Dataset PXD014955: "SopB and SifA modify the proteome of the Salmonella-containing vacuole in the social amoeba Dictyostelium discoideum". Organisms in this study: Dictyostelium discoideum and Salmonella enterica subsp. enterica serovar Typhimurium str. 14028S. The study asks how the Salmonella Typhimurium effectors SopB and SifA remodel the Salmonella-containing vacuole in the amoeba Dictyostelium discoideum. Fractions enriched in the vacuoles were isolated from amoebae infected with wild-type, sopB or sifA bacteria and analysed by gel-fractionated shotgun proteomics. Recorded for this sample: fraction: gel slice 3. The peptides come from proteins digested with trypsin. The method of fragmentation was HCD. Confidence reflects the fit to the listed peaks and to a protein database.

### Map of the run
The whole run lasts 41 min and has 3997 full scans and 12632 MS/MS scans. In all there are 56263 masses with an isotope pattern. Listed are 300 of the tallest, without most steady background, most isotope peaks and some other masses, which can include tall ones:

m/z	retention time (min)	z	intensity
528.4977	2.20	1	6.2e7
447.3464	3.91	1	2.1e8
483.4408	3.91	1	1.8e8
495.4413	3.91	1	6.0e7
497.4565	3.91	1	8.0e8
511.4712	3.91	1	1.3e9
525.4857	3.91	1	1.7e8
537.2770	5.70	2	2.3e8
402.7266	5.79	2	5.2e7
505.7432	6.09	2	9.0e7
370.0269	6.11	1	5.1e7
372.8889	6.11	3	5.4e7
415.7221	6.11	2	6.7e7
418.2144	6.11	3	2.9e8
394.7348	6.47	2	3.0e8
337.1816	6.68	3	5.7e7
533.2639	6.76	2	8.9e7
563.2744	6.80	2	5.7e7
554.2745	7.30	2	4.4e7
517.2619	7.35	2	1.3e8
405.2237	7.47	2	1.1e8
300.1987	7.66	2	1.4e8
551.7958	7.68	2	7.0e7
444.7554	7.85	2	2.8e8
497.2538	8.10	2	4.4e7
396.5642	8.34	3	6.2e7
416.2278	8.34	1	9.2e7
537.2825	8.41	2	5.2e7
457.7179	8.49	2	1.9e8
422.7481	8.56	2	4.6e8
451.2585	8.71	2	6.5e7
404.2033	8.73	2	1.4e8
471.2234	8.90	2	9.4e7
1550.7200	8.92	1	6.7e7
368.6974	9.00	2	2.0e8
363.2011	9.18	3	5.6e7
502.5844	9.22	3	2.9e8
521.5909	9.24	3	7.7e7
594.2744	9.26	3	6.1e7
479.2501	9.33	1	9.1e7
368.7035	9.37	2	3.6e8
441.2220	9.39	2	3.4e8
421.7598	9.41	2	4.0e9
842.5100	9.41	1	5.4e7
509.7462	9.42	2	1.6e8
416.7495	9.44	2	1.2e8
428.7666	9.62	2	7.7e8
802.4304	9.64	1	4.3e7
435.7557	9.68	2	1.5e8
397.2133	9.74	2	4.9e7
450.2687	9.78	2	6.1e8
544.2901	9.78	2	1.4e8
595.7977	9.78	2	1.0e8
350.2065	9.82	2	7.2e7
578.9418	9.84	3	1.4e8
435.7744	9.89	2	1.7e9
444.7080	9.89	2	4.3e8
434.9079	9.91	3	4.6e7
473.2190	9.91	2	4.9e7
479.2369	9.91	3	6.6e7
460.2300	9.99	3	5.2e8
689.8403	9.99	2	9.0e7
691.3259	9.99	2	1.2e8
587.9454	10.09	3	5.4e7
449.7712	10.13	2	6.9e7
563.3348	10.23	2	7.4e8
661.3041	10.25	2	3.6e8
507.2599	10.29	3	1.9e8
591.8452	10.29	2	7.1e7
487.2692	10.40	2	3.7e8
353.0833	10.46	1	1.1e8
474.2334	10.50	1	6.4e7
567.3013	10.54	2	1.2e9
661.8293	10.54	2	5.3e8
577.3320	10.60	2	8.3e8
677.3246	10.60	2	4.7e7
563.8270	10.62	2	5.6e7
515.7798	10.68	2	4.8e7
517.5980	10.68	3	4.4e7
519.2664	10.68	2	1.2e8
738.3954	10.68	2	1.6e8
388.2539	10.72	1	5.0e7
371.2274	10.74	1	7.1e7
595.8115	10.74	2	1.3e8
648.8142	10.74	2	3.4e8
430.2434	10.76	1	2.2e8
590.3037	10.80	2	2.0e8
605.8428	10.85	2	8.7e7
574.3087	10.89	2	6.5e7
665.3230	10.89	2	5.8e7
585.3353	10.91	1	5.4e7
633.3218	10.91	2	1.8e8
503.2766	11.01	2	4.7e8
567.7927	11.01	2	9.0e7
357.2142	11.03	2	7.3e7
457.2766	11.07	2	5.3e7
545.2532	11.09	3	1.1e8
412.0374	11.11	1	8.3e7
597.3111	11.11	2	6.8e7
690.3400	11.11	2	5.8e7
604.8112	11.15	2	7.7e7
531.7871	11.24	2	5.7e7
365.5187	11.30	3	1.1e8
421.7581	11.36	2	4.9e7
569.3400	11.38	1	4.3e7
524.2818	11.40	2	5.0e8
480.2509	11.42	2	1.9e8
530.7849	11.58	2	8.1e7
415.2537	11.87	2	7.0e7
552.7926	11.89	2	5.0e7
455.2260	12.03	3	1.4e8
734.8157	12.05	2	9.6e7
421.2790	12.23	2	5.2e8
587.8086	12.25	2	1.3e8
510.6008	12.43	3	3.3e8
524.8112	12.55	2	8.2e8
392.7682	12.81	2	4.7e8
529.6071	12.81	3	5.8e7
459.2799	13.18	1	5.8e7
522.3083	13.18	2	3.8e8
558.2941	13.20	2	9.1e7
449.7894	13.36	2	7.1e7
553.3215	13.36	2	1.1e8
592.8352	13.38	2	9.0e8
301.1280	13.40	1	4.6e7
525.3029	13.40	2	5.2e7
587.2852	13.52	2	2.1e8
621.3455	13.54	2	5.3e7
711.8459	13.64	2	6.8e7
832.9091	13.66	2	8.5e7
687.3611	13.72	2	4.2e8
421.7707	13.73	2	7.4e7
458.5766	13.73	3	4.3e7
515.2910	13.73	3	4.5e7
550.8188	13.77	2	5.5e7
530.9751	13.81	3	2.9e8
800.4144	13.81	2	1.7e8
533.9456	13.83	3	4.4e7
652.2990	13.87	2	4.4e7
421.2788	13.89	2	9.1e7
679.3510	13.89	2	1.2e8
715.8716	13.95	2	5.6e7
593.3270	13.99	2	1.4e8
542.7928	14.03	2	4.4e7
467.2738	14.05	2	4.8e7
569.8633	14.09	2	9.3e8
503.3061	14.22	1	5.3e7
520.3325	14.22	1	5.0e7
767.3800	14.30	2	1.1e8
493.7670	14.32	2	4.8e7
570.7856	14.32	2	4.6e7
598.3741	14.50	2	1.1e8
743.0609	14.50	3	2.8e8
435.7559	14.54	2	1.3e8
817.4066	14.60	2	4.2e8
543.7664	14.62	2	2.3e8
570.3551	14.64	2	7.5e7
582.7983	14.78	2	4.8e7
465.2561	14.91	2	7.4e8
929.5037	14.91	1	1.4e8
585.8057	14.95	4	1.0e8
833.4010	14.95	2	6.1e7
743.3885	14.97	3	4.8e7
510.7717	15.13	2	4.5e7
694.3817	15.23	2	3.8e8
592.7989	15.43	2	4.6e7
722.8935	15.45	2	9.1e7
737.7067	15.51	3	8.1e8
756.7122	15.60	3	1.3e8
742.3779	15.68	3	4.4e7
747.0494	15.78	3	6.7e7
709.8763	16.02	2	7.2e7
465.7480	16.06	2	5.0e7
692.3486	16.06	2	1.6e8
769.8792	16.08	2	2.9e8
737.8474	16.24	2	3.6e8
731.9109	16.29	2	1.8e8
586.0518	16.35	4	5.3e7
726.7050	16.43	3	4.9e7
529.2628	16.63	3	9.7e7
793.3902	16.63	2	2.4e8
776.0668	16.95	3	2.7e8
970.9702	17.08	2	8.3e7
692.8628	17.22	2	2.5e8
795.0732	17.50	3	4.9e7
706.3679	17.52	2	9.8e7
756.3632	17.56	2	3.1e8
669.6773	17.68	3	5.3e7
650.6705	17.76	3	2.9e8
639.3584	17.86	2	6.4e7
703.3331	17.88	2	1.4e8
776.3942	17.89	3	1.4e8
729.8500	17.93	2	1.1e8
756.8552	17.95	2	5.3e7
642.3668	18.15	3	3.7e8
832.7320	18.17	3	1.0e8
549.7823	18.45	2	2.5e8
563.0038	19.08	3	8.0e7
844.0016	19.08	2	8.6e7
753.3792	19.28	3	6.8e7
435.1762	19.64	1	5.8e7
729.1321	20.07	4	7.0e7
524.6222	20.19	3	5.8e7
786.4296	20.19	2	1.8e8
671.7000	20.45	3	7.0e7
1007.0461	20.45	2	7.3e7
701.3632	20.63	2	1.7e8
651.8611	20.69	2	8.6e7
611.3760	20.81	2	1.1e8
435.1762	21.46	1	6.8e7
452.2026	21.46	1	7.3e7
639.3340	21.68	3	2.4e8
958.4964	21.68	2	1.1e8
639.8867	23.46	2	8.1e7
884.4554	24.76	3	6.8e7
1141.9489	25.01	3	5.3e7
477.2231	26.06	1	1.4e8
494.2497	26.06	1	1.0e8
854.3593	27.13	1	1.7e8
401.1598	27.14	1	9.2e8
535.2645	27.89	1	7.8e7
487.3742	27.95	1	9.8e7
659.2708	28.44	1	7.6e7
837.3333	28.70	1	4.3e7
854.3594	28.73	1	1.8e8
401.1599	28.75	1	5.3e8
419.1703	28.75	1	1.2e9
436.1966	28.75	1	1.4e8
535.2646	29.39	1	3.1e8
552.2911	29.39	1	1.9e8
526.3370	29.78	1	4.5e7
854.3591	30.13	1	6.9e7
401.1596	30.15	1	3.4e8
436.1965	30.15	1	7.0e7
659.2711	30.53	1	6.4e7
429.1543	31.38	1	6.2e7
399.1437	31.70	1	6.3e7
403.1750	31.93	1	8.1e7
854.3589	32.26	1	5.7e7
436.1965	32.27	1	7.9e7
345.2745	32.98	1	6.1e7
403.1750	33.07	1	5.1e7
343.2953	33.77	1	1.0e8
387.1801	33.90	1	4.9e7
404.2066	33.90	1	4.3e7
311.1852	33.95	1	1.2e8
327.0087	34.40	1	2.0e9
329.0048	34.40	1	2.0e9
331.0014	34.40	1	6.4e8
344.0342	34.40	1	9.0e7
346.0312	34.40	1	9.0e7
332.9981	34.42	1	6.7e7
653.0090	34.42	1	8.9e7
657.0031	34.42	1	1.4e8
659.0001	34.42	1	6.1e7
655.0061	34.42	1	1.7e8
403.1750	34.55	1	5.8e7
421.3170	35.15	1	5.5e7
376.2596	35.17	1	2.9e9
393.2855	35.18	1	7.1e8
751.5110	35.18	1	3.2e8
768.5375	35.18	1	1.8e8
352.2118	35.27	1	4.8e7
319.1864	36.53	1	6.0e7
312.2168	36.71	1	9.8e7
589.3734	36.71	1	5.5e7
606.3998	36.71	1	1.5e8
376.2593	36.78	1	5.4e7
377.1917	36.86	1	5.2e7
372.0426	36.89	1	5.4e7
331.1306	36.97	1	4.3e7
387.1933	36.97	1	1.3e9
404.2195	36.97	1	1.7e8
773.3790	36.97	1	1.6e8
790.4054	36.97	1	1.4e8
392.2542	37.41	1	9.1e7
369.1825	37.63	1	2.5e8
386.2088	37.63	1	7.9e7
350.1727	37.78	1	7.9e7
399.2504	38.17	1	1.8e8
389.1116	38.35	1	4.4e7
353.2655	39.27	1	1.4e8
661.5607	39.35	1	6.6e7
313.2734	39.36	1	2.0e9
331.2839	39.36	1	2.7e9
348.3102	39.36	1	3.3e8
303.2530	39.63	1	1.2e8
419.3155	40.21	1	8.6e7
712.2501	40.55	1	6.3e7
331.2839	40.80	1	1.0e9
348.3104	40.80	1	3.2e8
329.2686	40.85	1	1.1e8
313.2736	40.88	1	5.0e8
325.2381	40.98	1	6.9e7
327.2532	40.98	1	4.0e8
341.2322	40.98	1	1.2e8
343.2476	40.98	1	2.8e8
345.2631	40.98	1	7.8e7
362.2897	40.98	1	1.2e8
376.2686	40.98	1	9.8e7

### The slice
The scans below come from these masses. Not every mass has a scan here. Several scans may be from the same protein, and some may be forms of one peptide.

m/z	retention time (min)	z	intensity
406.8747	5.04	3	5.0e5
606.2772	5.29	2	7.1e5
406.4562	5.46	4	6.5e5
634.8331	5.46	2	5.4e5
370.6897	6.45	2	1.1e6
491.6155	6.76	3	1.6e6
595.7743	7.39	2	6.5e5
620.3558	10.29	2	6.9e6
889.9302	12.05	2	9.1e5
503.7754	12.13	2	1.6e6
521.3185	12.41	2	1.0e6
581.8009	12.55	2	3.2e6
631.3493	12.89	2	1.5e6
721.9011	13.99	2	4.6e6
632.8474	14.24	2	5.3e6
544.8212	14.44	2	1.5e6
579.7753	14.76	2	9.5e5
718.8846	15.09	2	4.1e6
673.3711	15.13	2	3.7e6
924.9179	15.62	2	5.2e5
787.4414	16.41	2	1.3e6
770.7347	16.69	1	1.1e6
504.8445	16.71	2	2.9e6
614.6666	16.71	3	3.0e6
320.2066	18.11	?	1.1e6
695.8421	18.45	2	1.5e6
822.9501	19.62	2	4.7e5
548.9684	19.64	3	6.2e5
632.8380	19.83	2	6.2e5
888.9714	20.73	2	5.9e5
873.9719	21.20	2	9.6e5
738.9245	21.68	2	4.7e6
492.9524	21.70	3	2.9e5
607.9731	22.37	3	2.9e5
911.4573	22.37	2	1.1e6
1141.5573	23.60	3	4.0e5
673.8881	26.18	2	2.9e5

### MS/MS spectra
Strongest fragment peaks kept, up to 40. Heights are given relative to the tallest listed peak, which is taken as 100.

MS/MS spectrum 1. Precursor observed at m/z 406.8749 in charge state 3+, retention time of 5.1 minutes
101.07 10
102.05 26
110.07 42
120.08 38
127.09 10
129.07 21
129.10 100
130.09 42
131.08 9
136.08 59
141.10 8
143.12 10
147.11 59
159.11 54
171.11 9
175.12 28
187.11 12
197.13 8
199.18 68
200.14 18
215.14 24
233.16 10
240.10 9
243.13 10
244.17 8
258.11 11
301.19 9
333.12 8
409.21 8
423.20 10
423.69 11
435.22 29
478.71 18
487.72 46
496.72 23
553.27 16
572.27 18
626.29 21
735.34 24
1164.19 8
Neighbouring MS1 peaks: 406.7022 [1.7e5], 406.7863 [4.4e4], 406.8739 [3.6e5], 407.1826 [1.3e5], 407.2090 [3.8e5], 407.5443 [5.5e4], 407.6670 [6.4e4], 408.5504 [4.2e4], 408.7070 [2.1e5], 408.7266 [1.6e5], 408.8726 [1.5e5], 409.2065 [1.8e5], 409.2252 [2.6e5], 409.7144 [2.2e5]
Ion assignments: 147.11: y1 | 435.22: y4 | 572.27: y5 | 735.34: y6 | 496.72: y8^2+ | 553.27: y9^2+ | 129.10: y1-18 | 130.09: y1-17 | 423.20: y7-18^2+ | 423.69: y7-17^2+ | 487.72: y8-18^2+ | 199.18: a2 | 215.14: internal IE-28 | 240.10: internal EQ-18 | 243.13: internal IE | 258.11: internal EQ | 101.07: imm. Q | 102.05: imm. E | 110.07: imm. H | 136.08: imm. Y
Peptide call: LIEQYHSNSK
Estimated confidence: very strong

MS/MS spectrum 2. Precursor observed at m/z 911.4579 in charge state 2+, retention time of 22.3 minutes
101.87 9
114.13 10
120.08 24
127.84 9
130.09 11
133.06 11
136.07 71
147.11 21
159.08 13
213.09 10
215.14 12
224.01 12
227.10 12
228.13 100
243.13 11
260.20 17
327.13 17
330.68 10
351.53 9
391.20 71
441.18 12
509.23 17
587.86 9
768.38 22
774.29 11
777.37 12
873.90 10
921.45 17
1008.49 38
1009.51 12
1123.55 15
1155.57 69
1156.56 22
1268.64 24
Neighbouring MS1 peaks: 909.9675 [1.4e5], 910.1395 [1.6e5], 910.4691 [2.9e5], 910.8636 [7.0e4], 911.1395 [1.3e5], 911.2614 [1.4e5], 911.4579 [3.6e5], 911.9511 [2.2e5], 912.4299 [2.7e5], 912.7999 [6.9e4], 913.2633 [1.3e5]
Ion assignments: 147.11: y1 | 260.20: y2 | 921.45: y8 | 1008.49: y9 | 1155.57: y10 | 1268.64: y11 | 228.13: b2 | 391.20: b3 | 130.09: y1-17 | 327.13: internal YY | 441.18: internal NYY | 120.08: imm. F | 136.07: imm. Y
Peptide call: INYYIFSGDFNDLIK
Estimated confidence: very strong

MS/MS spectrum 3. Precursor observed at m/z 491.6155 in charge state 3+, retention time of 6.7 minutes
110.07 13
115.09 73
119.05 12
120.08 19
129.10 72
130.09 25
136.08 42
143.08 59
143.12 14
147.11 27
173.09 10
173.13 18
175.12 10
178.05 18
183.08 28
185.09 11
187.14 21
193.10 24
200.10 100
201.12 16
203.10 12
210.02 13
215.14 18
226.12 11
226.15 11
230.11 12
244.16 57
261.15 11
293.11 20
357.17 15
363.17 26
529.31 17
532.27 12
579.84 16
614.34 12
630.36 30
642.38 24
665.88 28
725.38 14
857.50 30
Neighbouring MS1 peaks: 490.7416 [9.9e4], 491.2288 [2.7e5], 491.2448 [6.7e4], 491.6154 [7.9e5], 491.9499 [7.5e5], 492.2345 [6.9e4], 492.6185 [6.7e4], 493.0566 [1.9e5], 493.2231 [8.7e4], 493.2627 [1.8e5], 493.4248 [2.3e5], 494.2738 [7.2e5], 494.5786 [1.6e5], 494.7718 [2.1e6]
Ion assignments: 147.11: y1 | 244.16: y2 | 642.38: y6 | 857.50: y8 | 529.31: y10^2+ | 579.84: y11^2+ | 630.36: y12^2+ | 665.88: y13^2+ | 143.08: b2 | 129.10: y1-18 | 130.09: y1-17 | 226.15: y2-18 | 115.09: a2
Peptide call: AAATTTVSKPTSLPK
Estimated confidence: very strong

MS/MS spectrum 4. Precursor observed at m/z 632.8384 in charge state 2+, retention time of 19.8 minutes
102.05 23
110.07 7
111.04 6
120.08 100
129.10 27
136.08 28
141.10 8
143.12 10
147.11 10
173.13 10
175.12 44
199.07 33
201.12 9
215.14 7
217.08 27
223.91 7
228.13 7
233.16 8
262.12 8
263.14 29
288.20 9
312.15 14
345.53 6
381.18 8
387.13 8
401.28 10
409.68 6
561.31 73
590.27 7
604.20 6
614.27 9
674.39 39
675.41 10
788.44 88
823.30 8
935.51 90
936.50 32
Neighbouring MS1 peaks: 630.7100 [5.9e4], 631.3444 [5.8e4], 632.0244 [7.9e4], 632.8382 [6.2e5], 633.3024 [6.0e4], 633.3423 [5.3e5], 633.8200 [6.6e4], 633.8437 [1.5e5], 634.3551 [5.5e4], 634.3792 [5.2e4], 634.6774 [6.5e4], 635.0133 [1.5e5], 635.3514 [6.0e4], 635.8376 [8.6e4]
Ion assignments: 175.12: y1 | 288.20: y2 | 401.28: y3 | 561.31: y4 | 674.39: y5 | 788.44: y6 | 935.51: y7 | 217.08: b2 | 199.07: b2-18 | 312.15: b3-18 | 102.05: a1 | 173.13: internal SL-28 | 201.12: internal SL | 228.13: internal NI | 262.12: internal FN | 120.08: imm. F
Peptide call: ESLFNIC[+57.0215]LLR
Estimated confidence: very strong

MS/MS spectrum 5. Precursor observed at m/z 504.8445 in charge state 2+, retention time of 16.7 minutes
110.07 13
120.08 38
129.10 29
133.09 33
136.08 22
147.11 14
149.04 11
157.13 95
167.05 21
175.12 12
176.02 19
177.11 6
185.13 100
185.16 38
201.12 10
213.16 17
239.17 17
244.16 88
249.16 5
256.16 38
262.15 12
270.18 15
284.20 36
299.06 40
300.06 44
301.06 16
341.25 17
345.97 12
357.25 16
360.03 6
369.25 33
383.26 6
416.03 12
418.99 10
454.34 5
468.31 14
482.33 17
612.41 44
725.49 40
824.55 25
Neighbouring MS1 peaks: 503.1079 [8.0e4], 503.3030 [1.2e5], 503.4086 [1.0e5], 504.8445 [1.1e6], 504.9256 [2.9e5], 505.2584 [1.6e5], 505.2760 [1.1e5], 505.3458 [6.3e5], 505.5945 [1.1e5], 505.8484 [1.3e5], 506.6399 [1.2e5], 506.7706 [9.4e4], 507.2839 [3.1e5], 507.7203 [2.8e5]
Ion assignments: 147.11: y1 | 244.16: y2 | 357.25: y3 | 612.41: y6 | 725.49: y7 | 824.55: y8 | 185.13: b2 | 284.20: b3 | 129.10: y1-18 | 157.13: a2 | 185.16: internal LV-28 | 213.16: internal LV | 256.16: internal GVV | 270.18: internal VLG | 369.25: internal VLGV | 383.26: internal LVLG
Peptide call: ALVLGVVIPK
Estimated confidence: very strong

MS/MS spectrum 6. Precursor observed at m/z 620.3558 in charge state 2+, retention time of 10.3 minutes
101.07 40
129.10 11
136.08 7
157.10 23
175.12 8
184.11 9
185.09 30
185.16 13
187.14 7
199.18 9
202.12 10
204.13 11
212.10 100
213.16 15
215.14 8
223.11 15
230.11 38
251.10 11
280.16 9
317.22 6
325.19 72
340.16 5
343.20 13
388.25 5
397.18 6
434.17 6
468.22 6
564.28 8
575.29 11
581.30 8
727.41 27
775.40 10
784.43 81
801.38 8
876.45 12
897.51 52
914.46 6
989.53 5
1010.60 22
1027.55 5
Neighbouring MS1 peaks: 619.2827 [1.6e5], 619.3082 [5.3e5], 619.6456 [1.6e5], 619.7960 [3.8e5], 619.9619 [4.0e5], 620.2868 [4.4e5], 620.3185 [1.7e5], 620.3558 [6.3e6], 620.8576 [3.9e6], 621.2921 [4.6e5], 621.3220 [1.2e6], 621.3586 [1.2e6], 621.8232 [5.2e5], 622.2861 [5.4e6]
Ion assignments: 801.38: y9 | 914.46: y10 | 1027.55: y11 | 213.16: b2 | 129.10: y1-18 | 185.16: a2
Peptide call: LVILNGAGGSPNK
Estimated confidence: strong
Likely also present: SYLTSIGQSQR [z=2] - 175.12: y1 | 251.10: b2 | 575.29: y5 | 775.40: y7 | 876.45: y8 | 989.53: y9

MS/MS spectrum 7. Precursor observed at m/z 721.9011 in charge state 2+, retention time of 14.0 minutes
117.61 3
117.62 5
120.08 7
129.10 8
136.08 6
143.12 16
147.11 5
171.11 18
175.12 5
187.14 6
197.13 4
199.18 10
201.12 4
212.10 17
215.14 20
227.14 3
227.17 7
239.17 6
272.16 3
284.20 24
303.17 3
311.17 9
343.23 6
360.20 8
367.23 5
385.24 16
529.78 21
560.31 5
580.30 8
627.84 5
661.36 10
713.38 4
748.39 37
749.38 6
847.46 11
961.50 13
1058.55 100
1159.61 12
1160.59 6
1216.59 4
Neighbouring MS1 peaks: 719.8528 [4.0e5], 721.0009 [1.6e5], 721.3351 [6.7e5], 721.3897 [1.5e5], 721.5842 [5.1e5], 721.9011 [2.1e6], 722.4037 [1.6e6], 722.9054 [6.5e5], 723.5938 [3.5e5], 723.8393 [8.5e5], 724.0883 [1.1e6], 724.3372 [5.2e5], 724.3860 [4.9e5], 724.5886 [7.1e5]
Ion assignments: 175.12: y1 | 303.17: y3 | 360.20: y4 | 560.31: y6 | 661.36: y7 | 748.39: y8 | 847.46: y9 | 961.50: y10 | 1058.55: y11 | 529.78: y11^2+ | 1159.61: y12 | 580.30: y12^2+ | 171.11: b2 | 284.20: b3 | 385.24: b4 | 627.84: y13-18^2+ | 367.23: b4-18 | 143.12: a2 | 713.38: parent-17^2+ | 187.14: internal LT-28 | 197.13: internal LT-18 | 199.18: internal LL-28 | 201.12: internal SI | 212.10: internal PN | 215.14: internal LT | 227.17: internal LL | 311.17: internal PNV
Peptide call: GLLTPNVSTSIGAGR
Estimated confidence: very strong

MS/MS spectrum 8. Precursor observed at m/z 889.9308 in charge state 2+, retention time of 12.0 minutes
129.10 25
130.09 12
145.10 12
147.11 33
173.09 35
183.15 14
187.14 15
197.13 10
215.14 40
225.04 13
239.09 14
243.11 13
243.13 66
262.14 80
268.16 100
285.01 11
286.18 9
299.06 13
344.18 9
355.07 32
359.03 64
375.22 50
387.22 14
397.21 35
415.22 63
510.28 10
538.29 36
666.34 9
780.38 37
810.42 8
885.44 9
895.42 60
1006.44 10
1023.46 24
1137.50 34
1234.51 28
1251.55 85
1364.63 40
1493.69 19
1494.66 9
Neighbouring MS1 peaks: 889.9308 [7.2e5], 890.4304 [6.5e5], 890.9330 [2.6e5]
Ion assignments: 147.11: y1 | 262.14: y2 | 375.22: y3 | 538.29: y4 | 666.34: y5 | 780.38: y6 | 895.42: y7 | 1137.50: y9 | 1251.55: y10 | 1364.63: y11 | 1493.69: y12 | 173.09: b2 | 286.18: b3 | 415.22: b4 | 129.10: y1-18 | 130.09: y1-17 | 1006.44: y8-17 | 268.16: b3-18 | 397.21: b4-18 | 510.28: b5-18 | 145.10: a2 | 387.22: a4 | 187.14: internal TI-28 | 197.13: internal TI-18 | 215.14: internal TI | 243.11: internal NQ | 243.13: internal IE | 344.18: internal TIE
Peptide call: ATIELNNQDNQYLDK
Estimated confidence: very strong

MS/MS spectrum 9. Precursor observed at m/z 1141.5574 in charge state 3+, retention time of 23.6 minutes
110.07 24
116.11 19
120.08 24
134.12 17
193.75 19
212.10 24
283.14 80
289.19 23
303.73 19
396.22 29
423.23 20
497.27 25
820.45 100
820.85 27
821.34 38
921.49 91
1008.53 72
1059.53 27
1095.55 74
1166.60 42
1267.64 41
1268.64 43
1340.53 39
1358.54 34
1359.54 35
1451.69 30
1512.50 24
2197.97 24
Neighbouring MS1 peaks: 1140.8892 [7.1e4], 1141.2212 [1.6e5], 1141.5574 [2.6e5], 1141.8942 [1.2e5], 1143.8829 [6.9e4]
Ion assignments: 289.19: y3 | 820.45: y8 | 921.49: y9 | 1008.53: y10 | 1095.55: y11 | 1166.60: y12 | 1267.64: y13 | 1358.54: b17 | 1340.53: b17-18 | 212.10: internal PN | 283.14: internal PNA | 396.22: internal PNAI | 497.27: internal PNAIT | 120.08: imm. F | 1268.64: y13 isotope | 1359.54: b17 isotope
Peptide call: GGSGGGGSGSSYSFGGVPNAITSLVTASSTPASYLAAK via the M+2 peak
Estimated confidence: weak

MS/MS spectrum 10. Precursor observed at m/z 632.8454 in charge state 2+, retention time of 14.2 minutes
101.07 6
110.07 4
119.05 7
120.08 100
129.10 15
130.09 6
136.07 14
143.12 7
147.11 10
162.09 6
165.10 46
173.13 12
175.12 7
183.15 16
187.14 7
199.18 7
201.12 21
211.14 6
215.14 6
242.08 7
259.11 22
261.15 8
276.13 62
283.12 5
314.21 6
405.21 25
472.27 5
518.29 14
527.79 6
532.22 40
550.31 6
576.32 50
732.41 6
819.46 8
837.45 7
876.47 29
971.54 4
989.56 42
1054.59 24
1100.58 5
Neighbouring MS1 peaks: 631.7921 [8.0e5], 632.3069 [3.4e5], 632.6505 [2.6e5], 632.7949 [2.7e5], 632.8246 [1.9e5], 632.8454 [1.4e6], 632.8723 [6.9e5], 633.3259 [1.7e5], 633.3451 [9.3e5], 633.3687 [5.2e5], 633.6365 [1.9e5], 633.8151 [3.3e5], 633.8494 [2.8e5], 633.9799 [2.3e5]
Ion assignments: 147.11: y1 | 261.15: y2 | 405.21: y4 | 518.29: y5 | 732.41: y7 | 819.46: y8 | 876.47: y9 | 989.56: y10 | 276.13: b2 | 129.10: y1-18 | 130.09: y1-17 | 971.54: y10-18 | 550.31: y11-18^2+ | 259.11: b2-17 | 1100.58: b11-18 | 187.14: internal TL-28 | 215.14: internal TL | 101.07: imm. Q | 120.08: imm. F
Peptide call: FQLGSTLIGSNK
Estimated confidence: very strong

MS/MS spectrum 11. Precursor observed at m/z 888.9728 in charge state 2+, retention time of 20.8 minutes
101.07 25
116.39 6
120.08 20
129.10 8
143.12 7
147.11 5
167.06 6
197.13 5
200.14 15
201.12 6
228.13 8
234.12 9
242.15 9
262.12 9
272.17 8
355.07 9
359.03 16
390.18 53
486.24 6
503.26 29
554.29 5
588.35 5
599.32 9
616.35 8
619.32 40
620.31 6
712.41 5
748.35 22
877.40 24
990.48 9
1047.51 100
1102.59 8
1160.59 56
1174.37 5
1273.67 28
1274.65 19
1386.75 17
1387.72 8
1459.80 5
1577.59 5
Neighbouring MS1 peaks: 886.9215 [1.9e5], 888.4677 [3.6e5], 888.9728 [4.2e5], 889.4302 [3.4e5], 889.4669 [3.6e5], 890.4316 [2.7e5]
Ion assignments: 272.17: y2 | 619.32: y5 | 748.35: y6 | 877.40: y7 | 990.48: y8 | 1047.51: y9 | 1160.59: y10 | 1273.67: y11 | 1386.75: y12 | 262.12: b2 | 390.18: b3 | 503.26: b4 | 616.35: b5 | 486.24: b4-17 | 599.32: b5-17 | 234.12: a2 | 588.35: a5 | 242.15: internal QL | 101.07: imm. Q | 120.08: imm. F
Peptide call: NFQLLIGLEEPYSPR via the M+1 peak
Estimated confidence: very strong

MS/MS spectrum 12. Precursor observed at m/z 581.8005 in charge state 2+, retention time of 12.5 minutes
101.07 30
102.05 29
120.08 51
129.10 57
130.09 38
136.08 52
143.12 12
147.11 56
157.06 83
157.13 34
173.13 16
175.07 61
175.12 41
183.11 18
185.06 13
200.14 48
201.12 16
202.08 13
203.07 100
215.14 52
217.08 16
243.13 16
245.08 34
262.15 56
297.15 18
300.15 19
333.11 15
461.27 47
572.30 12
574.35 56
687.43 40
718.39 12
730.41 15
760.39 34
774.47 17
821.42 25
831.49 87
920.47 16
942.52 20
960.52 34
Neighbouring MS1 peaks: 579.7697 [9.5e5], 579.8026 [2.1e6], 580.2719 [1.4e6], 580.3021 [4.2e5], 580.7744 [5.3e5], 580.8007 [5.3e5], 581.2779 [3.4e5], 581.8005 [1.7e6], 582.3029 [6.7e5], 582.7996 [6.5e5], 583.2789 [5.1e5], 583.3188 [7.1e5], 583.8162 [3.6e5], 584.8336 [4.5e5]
Ion assignments: 147.11: y1 | 461.27: y4 | 574.35: y5 | 687.43: y6 | 774.47: y7 | 831.49: y8 | 960.52: y9 | 203.07: b2 | 129.10: y1-18 | 130.09: y1-17 | 942.52: y9-18 | 185.06: b2-18 | 175.07: a2 | 173.13: internal SL-28 | 183.11: internal SL-18 | 201.12: internal SL | 217.08: internal DE-28 | 245.08: internal DE | 102.05: imm. E
Peptide call: SDEGSLLNSIK
Estimated confidence: very strong

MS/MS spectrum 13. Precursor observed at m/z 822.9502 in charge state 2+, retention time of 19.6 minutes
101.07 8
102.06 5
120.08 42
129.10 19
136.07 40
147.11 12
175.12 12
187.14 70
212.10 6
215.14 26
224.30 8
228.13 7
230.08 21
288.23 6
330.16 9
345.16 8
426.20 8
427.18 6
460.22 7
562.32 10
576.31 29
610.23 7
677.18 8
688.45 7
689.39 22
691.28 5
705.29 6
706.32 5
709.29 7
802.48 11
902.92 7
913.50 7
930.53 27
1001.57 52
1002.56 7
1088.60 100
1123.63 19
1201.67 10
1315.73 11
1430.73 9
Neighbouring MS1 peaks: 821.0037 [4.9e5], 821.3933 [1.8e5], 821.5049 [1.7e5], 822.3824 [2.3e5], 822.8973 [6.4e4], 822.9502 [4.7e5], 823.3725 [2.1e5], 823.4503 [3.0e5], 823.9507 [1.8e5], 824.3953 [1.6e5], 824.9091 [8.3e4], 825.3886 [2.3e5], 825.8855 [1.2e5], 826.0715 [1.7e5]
Ion assignments: 175.12: y1 | 576.31: y5 | 689.39: y6 | 802.48: y7 | 930.53: y8 | 1001.57: y9 | 1088.60: y10 | 1201.67: y11 | 1315.73: y12 | 215.14: b2 | 330.16: b3 | 913.50: y8-17 | 426.20: b4-18 | 427.18: b4-17 | 187.14: a2 | 228.13: internal NL | 230.08: internal DN | 101.07: imm. Q
Peptide call: TIDNLSAQLINSLSR
Estimated confidence: very strong

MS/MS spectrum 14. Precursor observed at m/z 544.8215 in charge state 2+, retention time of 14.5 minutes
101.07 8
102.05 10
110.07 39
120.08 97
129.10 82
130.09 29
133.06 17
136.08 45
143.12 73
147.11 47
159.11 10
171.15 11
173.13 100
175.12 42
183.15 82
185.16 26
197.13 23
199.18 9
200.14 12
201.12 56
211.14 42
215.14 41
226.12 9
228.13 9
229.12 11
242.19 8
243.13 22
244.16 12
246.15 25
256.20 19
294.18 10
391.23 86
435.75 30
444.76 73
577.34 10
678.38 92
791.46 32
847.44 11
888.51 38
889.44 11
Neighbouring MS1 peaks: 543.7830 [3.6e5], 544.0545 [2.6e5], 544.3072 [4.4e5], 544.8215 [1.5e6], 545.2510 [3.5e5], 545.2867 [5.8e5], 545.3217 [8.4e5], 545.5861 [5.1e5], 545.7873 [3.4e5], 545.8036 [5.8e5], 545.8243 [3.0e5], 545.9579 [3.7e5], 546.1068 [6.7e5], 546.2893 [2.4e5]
Ion assignments: 147.11: y1 | 294.18: y2 | 391.23: y3 | 577.34: y5 | 678.38: y6 | 791.46: y7 | 888.51: y8 | 444.76: y8^2+ | 201.12: b2 | 129.10: y1-18 | 130.09: y1-17 | 435.75: y8-18^2+ | 173.13: a2 | 183.15: internal PL-28 | 197.13: internal VP | 211.14: internal PL | 215.14: internal LT | 120.08: imm. F
Peptide call: ISPLTSVPFK
Estimated confidence: very strong

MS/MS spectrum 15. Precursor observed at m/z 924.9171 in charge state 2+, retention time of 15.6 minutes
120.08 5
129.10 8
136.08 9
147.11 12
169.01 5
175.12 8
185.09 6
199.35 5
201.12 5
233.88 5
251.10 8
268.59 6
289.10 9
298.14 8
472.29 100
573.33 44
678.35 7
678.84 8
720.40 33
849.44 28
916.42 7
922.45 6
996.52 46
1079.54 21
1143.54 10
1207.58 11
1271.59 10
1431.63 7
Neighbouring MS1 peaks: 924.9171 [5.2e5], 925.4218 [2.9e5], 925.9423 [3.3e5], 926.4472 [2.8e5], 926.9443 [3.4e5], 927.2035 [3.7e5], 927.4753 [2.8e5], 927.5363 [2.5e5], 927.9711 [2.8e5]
Ion assignments: 175.12: y1 | 472.29: y4 | 573.33: y5 | 720.40: y6 | 849.44: y7 | 996.52: y8 | 1143.54: y9 | 1271.59: y10 | 1431.63: y11 | 1079.54: y9-64 | 298.14: b3-18 | 185.09: internal PS | 201.12: internal SI | 289.10: internal C[+57.0215]Q | 120.08: imm. F
Peptide call: VDTTC[+57.0215]QM[+15.9949]FEFTPSIR via the M+1 peak
Estimated confidence: very strong

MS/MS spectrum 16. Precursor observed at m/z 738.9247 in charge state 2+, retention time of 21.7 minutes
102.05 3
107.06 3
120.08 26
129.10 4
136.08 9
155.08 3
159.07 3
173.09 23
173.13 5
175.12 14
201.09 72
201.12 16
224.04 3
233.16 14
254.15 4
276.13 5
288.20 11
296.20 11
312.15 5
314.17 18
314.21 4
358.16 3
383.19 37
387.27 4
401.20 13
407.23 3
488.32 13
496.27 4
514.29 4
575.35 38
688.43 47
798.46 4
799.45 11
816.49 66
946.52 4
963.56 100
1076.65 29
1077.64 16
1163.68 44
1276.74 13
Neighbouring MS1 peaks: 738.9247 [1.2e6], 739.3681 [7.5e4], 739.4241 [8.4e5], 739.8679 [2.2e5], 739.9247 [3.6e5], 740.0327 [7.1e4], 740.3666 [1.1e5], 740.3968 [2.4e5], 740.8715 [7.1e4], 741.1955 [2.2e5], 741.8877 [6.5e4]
Ion assignments: 175.12: y1 | 288.20: y2 | 387.27: y3 | 488.32: y4 | 575.35: y5 | 688.43: y6 | 816.49: y7 | 963.56: y8 | 1076.65: y9 | 1163.68: y10 | 201.09: b2 | 314.17: b3 | 401.20: b4 | 514.29: b5 | 383.19: b4-18 | 496.27: b5-18 | 173.09: a2 | 173.13: internal LS-28 | 201.12: internal LS | 276.13: internal FQ | 296.20: internal LSL-18 | 314.21: internal LSL | 102.05: imm. E | 120.08: imm. F
Peptide call: AELSLFQLSTVLR
Estimated confidence: very strong

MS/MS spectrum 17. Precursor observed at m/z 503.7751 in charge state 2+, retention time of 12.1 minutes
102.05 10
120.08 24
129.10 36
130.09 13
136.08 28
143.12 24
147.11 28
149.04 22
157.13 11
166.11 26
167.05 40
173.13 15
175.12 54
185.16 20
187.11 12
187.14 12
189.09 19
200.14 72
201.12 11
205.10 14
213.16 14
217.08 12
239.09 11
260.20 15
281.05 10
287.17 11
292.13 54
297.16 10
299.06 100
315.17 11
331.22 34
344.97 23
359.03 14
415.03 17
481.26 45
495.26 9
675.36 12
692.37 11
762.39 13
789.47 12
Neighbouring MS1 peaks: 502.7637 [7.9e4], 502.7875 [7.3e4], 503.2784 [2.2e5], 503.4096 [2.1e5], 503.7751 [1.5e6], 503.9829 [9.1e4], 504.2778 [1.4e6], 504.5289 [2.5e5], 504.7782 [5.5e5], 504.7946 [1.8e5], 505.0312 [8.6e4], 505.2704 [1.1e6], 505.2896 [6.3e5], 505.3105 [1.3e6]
Ion assignments: none made
Peptide call: not identified

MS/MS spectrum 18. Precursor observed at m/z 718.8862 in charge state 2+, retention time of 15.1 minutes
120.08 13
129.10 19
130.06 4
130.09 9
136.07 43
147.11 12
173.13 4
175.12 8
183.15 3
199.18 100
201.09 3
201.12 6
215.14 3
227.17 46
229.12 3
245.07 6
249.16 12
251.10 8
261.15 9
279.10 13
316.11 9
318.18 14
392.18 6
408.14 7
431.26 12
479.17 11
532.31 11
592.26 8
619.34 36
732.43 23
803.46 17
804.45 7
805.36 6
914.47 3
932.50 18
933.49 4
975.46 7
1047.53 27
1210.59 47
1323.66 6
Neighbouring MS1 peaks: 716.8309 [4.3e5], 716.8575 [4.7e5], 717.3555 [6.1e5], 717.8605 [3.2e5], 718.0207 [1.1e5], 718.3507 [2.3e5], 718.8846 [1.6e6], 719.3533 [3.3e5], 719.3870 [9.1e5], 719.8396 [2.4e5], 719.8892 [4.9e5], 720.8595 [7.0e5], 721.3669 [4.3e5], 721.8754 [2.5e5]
Ion assignments: 147.11: y1 | 261.15: y2 | 318.18: y3 | 431.26: y4 | 532.31: y5 | 619.34: y6 | 732.43: y7 | 803.46: y8 | 932.50: y9 | 1047.53: y10 | 1210.59: y11 | 1323.66: y12 | 227.17: b2 | 129.10: y1-18 | 130.09: y1-17 | 199.18: a2 | 173.13: internal IS-28 | 201.09: internal EA | 201.12: internal IS | 215.14: internal TL | 245.07: internal DE | 251.10: internal YD-28 | 279.10: internal YD | 316.11: internal DEA | 392.18: internal LYD | 408.14: internal YDE | 479.17: internal YDEA | 136.07: imm. Y
Peptide call: ILYDEAISTLGNK
Estimated confidence: very strong

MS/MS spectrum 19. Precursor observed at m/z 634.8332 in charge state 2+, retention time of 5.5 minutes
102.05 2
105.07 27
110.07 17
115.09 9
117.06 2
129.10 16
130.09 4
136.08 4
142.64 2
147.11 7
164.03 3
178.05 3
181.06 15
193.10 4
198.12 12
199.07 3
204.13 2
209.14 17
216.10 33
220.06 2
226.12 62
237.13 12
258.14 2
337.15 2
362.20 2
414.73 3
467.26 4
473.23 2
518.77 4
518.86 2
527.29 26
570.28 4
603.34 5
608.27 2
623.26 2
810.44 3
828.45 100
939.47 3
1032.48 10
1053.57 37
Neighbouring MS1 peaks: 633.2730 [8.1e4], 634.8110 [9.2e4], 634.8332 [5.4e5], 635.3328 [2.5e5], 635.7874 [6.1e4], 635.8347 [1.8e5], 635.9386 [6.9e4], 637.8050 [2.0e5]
Ion assignments: 147.11: y1 | 362.20: y3 | 603.34: y5 | 828.45: y7 | 414.73: y7^2+ | 1053.57: y9 | 527.29: y9^2+ | 216.10: b2 | 129.10: y1-18 | 130.09: y1-17 | 258.14: y2-17 | 473.23: y4-17 | 810.44: y7-18 | 518.77: y9-17^2+ | 199.07: b2-17 | 198.12: internal QP-28 | 226.12: internal QP | 467.26: internal QPQL
Peptide call: SQPQPQLQSQK
Estimated confidence: strong

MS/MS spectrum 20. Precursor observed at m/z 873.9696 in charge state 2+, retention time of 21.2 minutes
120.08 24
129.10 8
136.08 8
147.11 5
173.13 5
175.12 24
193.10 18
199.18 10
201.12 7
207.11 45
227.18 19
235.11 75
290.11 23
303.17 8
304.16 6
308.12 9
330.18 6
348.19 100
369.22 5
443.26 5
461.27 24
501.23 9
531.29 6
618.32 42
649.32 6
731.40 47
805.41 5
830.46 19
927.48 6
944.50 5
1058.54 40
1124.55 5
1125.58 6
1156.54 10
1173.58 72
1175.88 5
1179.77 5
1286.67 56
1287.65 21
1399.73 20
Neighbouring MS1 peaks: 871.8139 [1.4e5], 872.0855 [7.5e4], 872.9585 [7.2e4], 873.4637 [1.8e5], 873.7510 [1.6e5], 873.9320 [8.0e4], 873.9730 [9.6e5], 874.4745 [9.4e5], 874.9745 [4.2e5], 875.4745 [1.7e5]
Ion assignments: 175.12: y1 | 304.16: y2 | 531.29: y4 | 618.32: y5 | 731.40: y6 | 830.46: y7 | 944.50: y8 | 1058.54: y9 | 1173.58: y10 | 1286.67: y11 | 1399.73: y12 | 235.11: b2 | 348.19: b3 | 461.27: b4 | 927.48: y8-17 | 1156.54: y10-17 | 330.18: b3-18 | 443.26: b4-18 | 207.11: a2 | 173.13: internal IS-28 | 199.18: internal IL-28 | 201.12: internal IS | 227.18: internal IL | 120.08: imm. F
Peptide call: SFILLDNNVISNLER
Estimated confidence: very strong

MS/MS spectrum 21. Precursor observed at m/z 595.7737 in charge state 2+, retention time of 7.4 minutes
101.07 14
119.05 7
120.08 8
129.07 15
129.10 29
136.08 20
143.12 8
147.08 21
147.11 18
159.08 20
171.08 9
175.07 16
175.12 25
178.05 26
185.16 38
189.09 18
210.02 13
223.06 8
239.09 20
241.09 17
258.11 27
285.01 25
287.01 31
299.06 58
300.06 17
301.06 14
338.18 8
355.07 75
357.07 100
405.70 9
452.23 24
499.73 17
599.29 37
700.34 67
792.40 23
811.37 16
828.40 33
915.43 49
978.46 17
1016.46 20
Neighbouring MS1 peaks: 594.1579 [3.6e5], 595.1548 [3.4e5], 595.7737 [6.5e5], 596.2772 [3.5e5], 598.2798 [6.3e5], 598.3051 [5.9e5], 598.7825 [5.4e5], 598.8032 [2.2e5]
Ion assignments: 175.12: y1 | 338.18: y2 | 452.23: y3 | 599.29: y4 | 700.34: y5 | 828.40: y6 | 915.43: y7 | 175.07: b2 | 811.37: y6-17 | 405.70: y6-18^2+ | 499.73: y8-18^2+ | 258.11: b3-18 | 147.08: a2 | 101.07: imm. Q | 120.08: imm. F | 136.08: imm. Y
Peptide call: SSTSQTFNYR
Estimated confidence: very strong

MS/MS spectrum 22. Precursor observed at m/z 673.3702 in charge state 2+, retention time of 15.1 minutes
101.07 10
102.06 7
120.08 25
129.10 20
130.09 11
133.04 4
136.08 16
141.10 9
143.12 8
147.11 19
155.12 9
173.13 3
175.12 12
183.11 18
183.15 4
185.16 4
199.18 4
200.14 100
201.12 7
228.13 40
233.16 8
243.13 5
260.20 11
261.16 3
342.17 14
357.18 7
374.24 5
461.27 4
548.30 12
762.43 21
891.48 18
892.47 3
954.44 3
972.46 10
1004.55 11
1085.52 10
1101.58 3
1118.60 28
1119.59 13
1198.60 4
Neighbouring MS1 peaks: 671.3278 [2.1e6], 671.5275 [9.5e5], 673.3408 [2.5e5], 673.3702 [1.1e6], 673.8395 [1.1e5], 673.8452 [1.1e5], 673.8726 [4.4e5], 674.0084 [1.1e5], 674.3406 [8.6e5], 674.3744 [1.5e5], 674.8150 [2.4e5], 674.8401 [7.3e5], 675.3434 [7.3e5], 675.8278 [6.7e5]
Ion assignments: 147.11: y1 | 260.20: y2 | 374.24: y3 | 461.27: y4 | 548.30: y5 | 762.43: y7 | 891.48: y8 | 1004.55: y9 | 1118.60: y10 | 228.13: b2 | 342.17: b3 | 129.10: y1-18 | 130.09: y1-17 | 1101.58: y10-17 | 200.14: a2 | 173.13: internal LS-28 | 183.11: internal LS-18 | 201.12: internal LS | 243.13: internal LE | 357.18: internal NLE | 102.06: imm. E
Peptide call: NINLETLSSNIK
Estimated confidence: very strong

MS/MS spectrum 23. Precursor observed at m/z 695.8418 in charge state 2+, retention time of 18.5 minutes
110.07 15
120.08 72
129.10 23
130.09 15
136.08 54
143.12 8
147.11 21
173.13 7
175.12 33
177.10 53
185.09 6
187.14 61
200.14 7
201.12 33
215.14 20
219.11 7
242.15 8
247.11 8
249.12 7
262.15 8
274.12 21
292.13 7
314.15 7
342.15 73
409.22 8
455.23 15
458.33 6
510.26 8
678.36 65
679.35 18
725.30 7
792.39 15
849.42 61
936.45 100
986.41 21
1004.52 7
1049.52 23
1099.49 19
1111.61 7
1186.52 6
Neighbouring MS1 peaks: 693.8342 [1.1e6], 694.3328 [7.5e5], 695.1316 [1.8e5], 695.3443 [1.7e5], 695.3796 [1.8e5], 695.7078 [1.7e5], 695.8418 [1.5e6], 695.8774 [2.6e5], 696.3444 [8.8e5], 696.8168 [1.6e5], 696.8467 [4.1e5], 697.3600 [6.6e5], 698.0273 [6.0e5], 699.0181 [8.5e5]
Ion assignments: 175.12: y1 | 262.15: y2 | 409.22: y3 | 510.26: y4 | 678.36: y6 | 792.39: y7 | 849.42: y8 | 936.45: y9 | 1049.52: y10 | 342.15: b3 | 455.23: b4 | 314.15: a3 | 173.13: internal LS-28 | 201.12: internal LS | 249.12: internal TF | 120.08: imm. F
Peptide call: C[+39.9949]VVLSGNPATFSR
Estimated confidence: moderate

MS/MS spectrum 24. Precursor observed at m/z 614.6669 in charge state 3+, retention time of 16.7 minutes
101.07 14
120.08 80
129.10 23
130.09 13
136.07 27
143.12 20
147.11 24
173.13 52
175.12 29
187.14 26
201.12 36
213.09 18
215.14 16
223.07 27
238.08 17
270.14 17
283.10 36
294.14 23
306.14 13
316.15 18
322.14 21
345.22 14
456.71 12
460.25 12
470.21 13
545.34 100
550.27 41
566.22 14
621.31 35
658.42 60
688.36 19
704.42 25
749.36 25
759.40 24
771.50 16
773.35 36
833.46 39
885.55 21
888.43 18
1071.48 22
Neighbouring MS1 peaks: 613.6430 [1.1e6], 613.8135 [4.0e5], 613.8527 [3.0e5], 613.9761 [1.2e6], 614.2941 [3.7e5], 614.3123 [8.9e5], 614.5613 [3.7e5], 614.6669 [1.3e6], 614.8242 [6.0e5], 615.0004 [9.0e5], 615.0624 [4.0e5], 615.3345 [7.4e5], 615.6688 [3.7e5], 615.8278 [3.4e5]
Ion assignments: 175.12: y1 | 545.34: y5 | 658.42: y6 | 771.50: y7 | 885.55: y8 | 215.14: b2 | 773.35: b7 | 1071.48: b10 | 187.14: a2 | 136.07: imm. Y
Peptide call: TLYHGSNPSNILGILSR
Estimated confidence: strong

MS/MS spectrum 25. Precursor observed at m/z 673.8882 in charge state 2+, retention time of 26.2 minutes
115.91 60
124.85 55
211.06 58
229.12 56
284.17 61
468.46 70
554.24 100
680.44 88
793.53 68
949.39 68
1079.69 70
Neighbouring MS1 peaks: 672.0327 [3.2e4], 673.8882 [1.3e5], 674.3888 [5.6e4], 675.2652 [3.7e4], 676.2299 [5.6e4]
Ion assignments: 284.17: y2 | 680.44: y6 | 793.53: y7 | 554.24: b5 | 229.12: internal LD
Peptide call: [-17.0265]-QDVLDLLLGLHK
Estimated confidence: strong

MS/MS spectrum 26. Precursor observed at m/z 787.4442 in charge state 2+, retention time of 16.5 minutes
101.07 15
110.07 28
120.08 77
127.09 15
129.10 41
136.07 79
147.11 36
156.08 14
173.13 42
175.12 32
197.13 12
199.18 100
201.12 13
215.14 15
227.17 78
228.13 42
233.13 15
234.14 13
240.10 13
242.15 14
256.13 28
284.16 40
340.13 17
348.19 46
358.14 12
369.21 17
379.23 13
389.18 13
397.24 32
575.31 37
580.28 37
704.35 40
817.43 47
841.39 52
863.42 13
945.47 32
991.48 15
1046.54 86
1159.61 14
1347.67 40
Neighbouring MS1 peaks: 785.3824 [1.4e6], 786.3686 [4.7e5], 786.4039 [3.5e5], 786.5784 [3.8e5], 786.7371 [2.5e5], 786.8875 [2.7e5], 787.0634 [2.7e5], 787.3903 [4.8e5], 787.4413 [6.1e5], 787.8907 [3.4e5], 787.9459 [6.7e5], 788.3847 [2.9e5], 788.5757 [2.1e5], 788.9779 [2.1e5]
Ion assignments: 147.11: y1 | 234.14: y2 | 348.19: y3 | 575.31: y5 | 704.35: y6 | 817.43: y7 | 1046.54: y9 | 1159.61: y10 | 227.17: b2 | 129.10: y1-18 | 397.24: b4-18 | 199.18: a2 | 101.07: imm. Q
Peptide call: LLSTLTQLENINSK
Estimated confidence: very strong

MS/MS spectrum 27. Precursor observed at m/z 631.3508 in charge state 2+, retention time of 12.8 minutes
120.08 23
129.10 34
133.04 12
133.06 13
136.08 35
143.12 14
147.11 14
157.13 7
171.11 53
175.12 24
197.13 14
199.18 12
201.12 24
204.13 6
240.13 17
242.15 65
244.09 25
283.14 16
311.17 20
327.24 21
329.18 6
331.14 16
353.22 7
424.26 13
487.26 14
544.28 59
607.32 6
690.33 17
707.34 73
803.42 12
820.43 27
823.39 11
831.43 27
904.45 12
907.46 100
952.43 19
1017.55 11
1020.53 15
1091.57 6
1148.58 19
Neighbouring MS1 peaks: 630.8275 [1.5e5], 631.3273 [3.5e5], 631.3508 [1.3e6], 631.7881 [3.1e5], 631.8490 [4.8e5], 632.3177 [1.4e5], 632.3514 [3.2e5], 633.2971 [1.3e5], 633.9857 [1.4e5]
Ion assignments: 175.12: y1 | 487.26: y4 | 544.28: y5 | 707.34: y6 | 820.43: y7 | 907.46: y8 | 171.11: b2 | 242.15: b3 | 424.26: b5-18 | 143.12: a2 | 201.12: internal IS | 329.18: internal GAIS | 136.08: imm. Y
Peptide call: IGAISLYGPTNR
Estimated confidence: very strong

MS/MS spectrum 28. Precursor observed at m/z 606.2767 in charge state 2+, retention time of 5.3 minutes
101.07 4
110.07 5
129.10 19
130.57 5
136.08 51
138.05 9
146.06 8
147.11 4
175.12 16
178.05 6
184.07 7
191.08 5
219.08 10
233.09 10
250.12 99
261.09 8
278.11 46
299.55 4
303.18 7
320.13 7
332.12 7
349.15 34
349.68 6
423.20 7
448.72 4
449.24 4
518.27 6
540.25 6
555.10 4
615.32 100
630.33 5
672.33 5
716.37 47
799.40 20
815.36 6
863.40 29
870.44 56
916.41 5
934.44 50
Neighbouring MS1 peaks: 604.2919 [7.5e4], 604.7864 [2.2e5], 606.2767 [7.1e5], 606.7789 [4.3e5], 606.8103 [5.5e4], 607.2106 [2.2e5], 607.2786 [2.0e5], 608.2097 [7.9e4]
Ion assignments: 175.12: y1 | 303.18: y2 | 518.27: y4 | 615.32: y5 | 716.37: y6 | 863.40: y7 | 934.44: y8 | 278.11: b2 | 349.15: b3 | 349.68: y6-18^2+ | 423.20: y7-18^2+ | 870.44: y8-64 | 540.25: y9-18^2+ | 261.09: b2-17 | 332.12: b3-17 | 250.12: a2 | 219.08: internal AM[+15.9949] | 320.13: internal AM[+15.9949]T | 101.07: imm. Q | 136.08: imm. Y
Peptide call: NYAM[+15.9949]TPTNQR
Estimated confidence: very strong

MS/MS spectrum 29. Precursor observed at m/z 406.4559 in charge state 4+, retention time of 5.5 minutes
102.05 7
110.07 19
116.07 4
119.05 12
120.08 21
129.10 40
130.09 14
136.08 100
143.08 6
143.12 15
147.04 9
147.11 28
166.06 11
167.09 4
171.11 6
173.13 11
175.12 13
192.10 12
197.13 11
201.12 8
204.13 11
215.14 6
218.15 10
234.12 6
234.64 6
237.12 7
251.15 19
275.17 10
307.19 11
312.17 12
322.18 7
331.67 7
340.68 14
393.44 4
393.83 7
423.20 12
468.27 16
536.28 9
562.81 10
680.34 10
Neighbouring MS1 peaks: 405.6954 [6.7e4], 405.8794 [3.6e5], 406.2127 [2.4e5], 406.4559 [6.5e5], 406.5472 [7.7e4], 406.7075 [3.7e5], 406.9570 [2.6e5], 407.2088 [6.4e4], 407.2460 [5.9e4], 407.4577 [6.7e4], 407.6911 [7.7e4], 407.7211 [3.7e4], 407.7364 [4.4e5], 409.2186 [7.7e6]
Ion assignments: none made
Peptide call: unknown

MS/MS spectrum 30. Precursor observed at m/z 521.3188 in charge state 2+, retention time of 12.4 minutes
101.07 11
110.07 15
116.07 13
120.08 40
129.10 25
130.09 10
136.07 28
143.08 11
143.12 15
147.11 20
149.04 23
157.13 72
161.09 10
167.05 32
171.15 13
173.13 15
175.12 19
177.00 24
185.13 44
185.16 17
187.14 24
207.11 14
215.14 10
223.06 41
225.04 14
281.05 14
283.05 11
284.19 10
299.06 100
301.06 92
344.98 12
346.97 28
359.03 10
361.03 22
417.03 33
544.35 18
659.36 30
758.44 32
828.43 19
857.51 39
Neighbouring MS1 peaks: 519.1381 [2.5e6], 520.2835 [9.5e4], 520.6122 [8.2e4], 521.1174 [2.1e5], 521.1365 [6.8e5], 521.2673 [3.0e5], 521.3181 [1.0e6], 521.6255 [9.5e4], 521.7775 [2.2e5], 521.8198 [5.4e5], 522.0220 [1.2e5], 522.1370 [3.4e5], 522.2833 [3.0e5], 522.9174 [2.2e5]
Ion assignments: 147.11: y1 | 544.35: y5 | 659.36: y6 | 758.44: y7 | 857.51: y8 | 185.13: b2 | 284.19: b3 | 129.10: y1-18 | 130.09: y1-17 | 157.13: a2 | 101.07: imm. Q
Peptide call: AIVVDIQGVK
Estimated confidence: very strong

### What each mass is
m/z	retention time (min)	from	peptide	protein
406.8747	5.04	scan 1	LIEQYHSNSK	Poly [ADP-ribose] polymerase (Q54LJ4)
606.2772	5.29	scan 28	NYAM[+15.9949]TPTNQR	Leucine-rich repeat-containing protein (Q54C01)
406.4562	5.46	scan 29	unlabelled	-
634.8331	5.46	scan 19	SQPQPQLQSQK	Poly [ADP-ribose] polymerase (Q54LJ4)
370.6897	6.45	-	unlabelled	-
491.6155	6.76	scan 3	AAATTTVSKPTSLPK	Poly [ADP-ribose] polymerase (Q54LJ4)
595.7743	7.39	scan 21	SSTSQTFNYR	Leucine-rich repeat-containing protein (Q54C01)
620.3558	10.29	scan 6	LVILNGAGGSPNK	Leucine-rich repeat-containing protein (Q54C01)
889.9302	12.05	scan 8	ATIELNNQDNQYLDK	Poly [ADP-ribose] polymerase (Q54LJ4)
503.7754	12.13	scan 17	unlabelled	-
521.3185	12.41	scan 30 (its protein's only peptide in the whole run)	AIVVDIQGVK	vwkA (rests on one peptide)
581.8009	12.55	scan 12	SDEGSLLNSIK	Poly [ADP-ribose] polymerase (Q54LJ4)
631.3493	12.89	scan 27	IGAISLYGPTNR	Leucine-rich repeat-containing protein (Q54C01)
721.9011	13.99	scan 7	GLLTPNVSTSIGAGR	Poly [ADP-ribose] polymerase (Q54LJ4)
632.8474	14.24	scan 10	FQLGSTLIGSNK	Poly [ADP-ribose] polymerase (Q54LJ4)
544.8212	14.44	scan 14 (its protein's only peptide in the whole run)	ISPLTSVPFK	Uncharacterized protein (Q54G71) (rests on one peptide)
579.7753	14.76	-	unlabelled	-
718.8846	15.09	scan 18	ILYDEAISTLGNK	Poly [ADP-ribose] polymerase (Q54LJ4)
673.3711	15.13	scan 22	NINLETLSSNIK	Poly [ADP-ribose] polymerase (Q54LJ4)
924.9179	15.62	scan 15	VDTTC[+57.0215]QM[+15.9949]FEFTPSIR via the M+1 peak	Leucine-rich repeat-containing protein (Q54C01)
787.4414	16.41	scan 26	LLSTLTQLENINSK	Leucine-rich repeat-containing protein (Q54C01)
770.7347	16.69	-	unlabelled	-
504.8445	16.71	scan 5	ALVLGVVIPK	Leucine-rich repeat-containing protein (Q54C01)
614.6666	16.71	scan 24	TLYHGSNPSNILGILSR	Poly [ADP-ribose] polymerase (Q54LJ4)
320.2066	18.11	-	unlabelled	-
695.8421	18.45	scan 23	C[+39.9949]VVLSGNPATFSR (uncertain)	Leucine-rich repeat-containing protein (Q54C01), if the peptide is right
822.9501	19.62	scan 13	TIDNLSAQLINSLSR	Poly [ADP-ribose] polymerase (Q54LJ4)
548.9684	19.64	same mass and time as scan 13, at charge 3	TIDNLSAQLINSLSR	Poly [ADP-ribose] polymerase (Q54LJ4)
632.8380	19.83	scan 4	ESLFNIC[+57.0215]LLR	Leucine-rich repeat-containing protein (Q54C01)
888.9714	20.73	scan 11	NFQLLIGLEEPYSPR via the M+1 peak	Poly [ADP-ribose] polymerase (Q54LJ4)
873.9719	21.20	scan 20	SFILLDNNVISNLER	Leucine-rich repeat-containing protein (Q54C01)
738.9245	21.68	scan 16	AELSLFQLSTVLR	Poly [ADP-ribose] polymerase (Q54LJ4)
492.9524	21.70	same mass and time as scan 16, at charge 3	AELSLFQLSTVLR	Poly [ADP-ribose] polymerase (Q54LJ4)
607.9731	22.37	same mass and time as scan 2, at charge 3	INYYIFSGDFNDLIK	Poly [ADP-ribose] polymerase (Q54LJ4)
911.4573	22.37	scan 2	INYYIFSGDFNDLIK	Poly [ADP-ribose] polymerase (Q54LJ4)
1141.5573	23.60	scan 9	GGSGGGGSGSSYSFGGVPNAITSLVTASSTPASYLAAK via the M+2 peak (uncertain)	Poly [ADP-ribose] polymerase (Q54LJ4), if the peptide is right
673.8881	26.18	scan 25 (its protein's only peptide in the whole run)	[-17.0265]-QDVLDLLLGLHK	phosphoinositide 5-phosphatase (Q8I7P4) (rests on one peptide)

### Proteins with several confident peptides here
- Scans 1, 2, 3, 7, 8, 10, 11, 12, 13, 16, 18, 19, 22 and 24: 14 peptides of Poly [ADP-ribose] polymerase (DDB_G0286613, Q54LJ4). These scans cover residues 48-62, 81-92, 284-295, 336-348, 378-390, 558-589, 968-997, 1395-1404, 2094-2104, 2122-2136, 2234-2248 and 2326-2336 of its 2563 residues. Scan 9 may belong here too.
- Scans 4, 5, 6, 15, 20, 21, 26, 27 and 28: 9 peptides of Leucine-rich repeat-containing protein (DDB_G0293308, Q54C01). These scans cover residues 28-40, 162-171, 288-301, 309-320, 412-426, 621-630, 633-647, 945-954 and 998-1007 of its 1145 residues. Scan 23 may belong here too.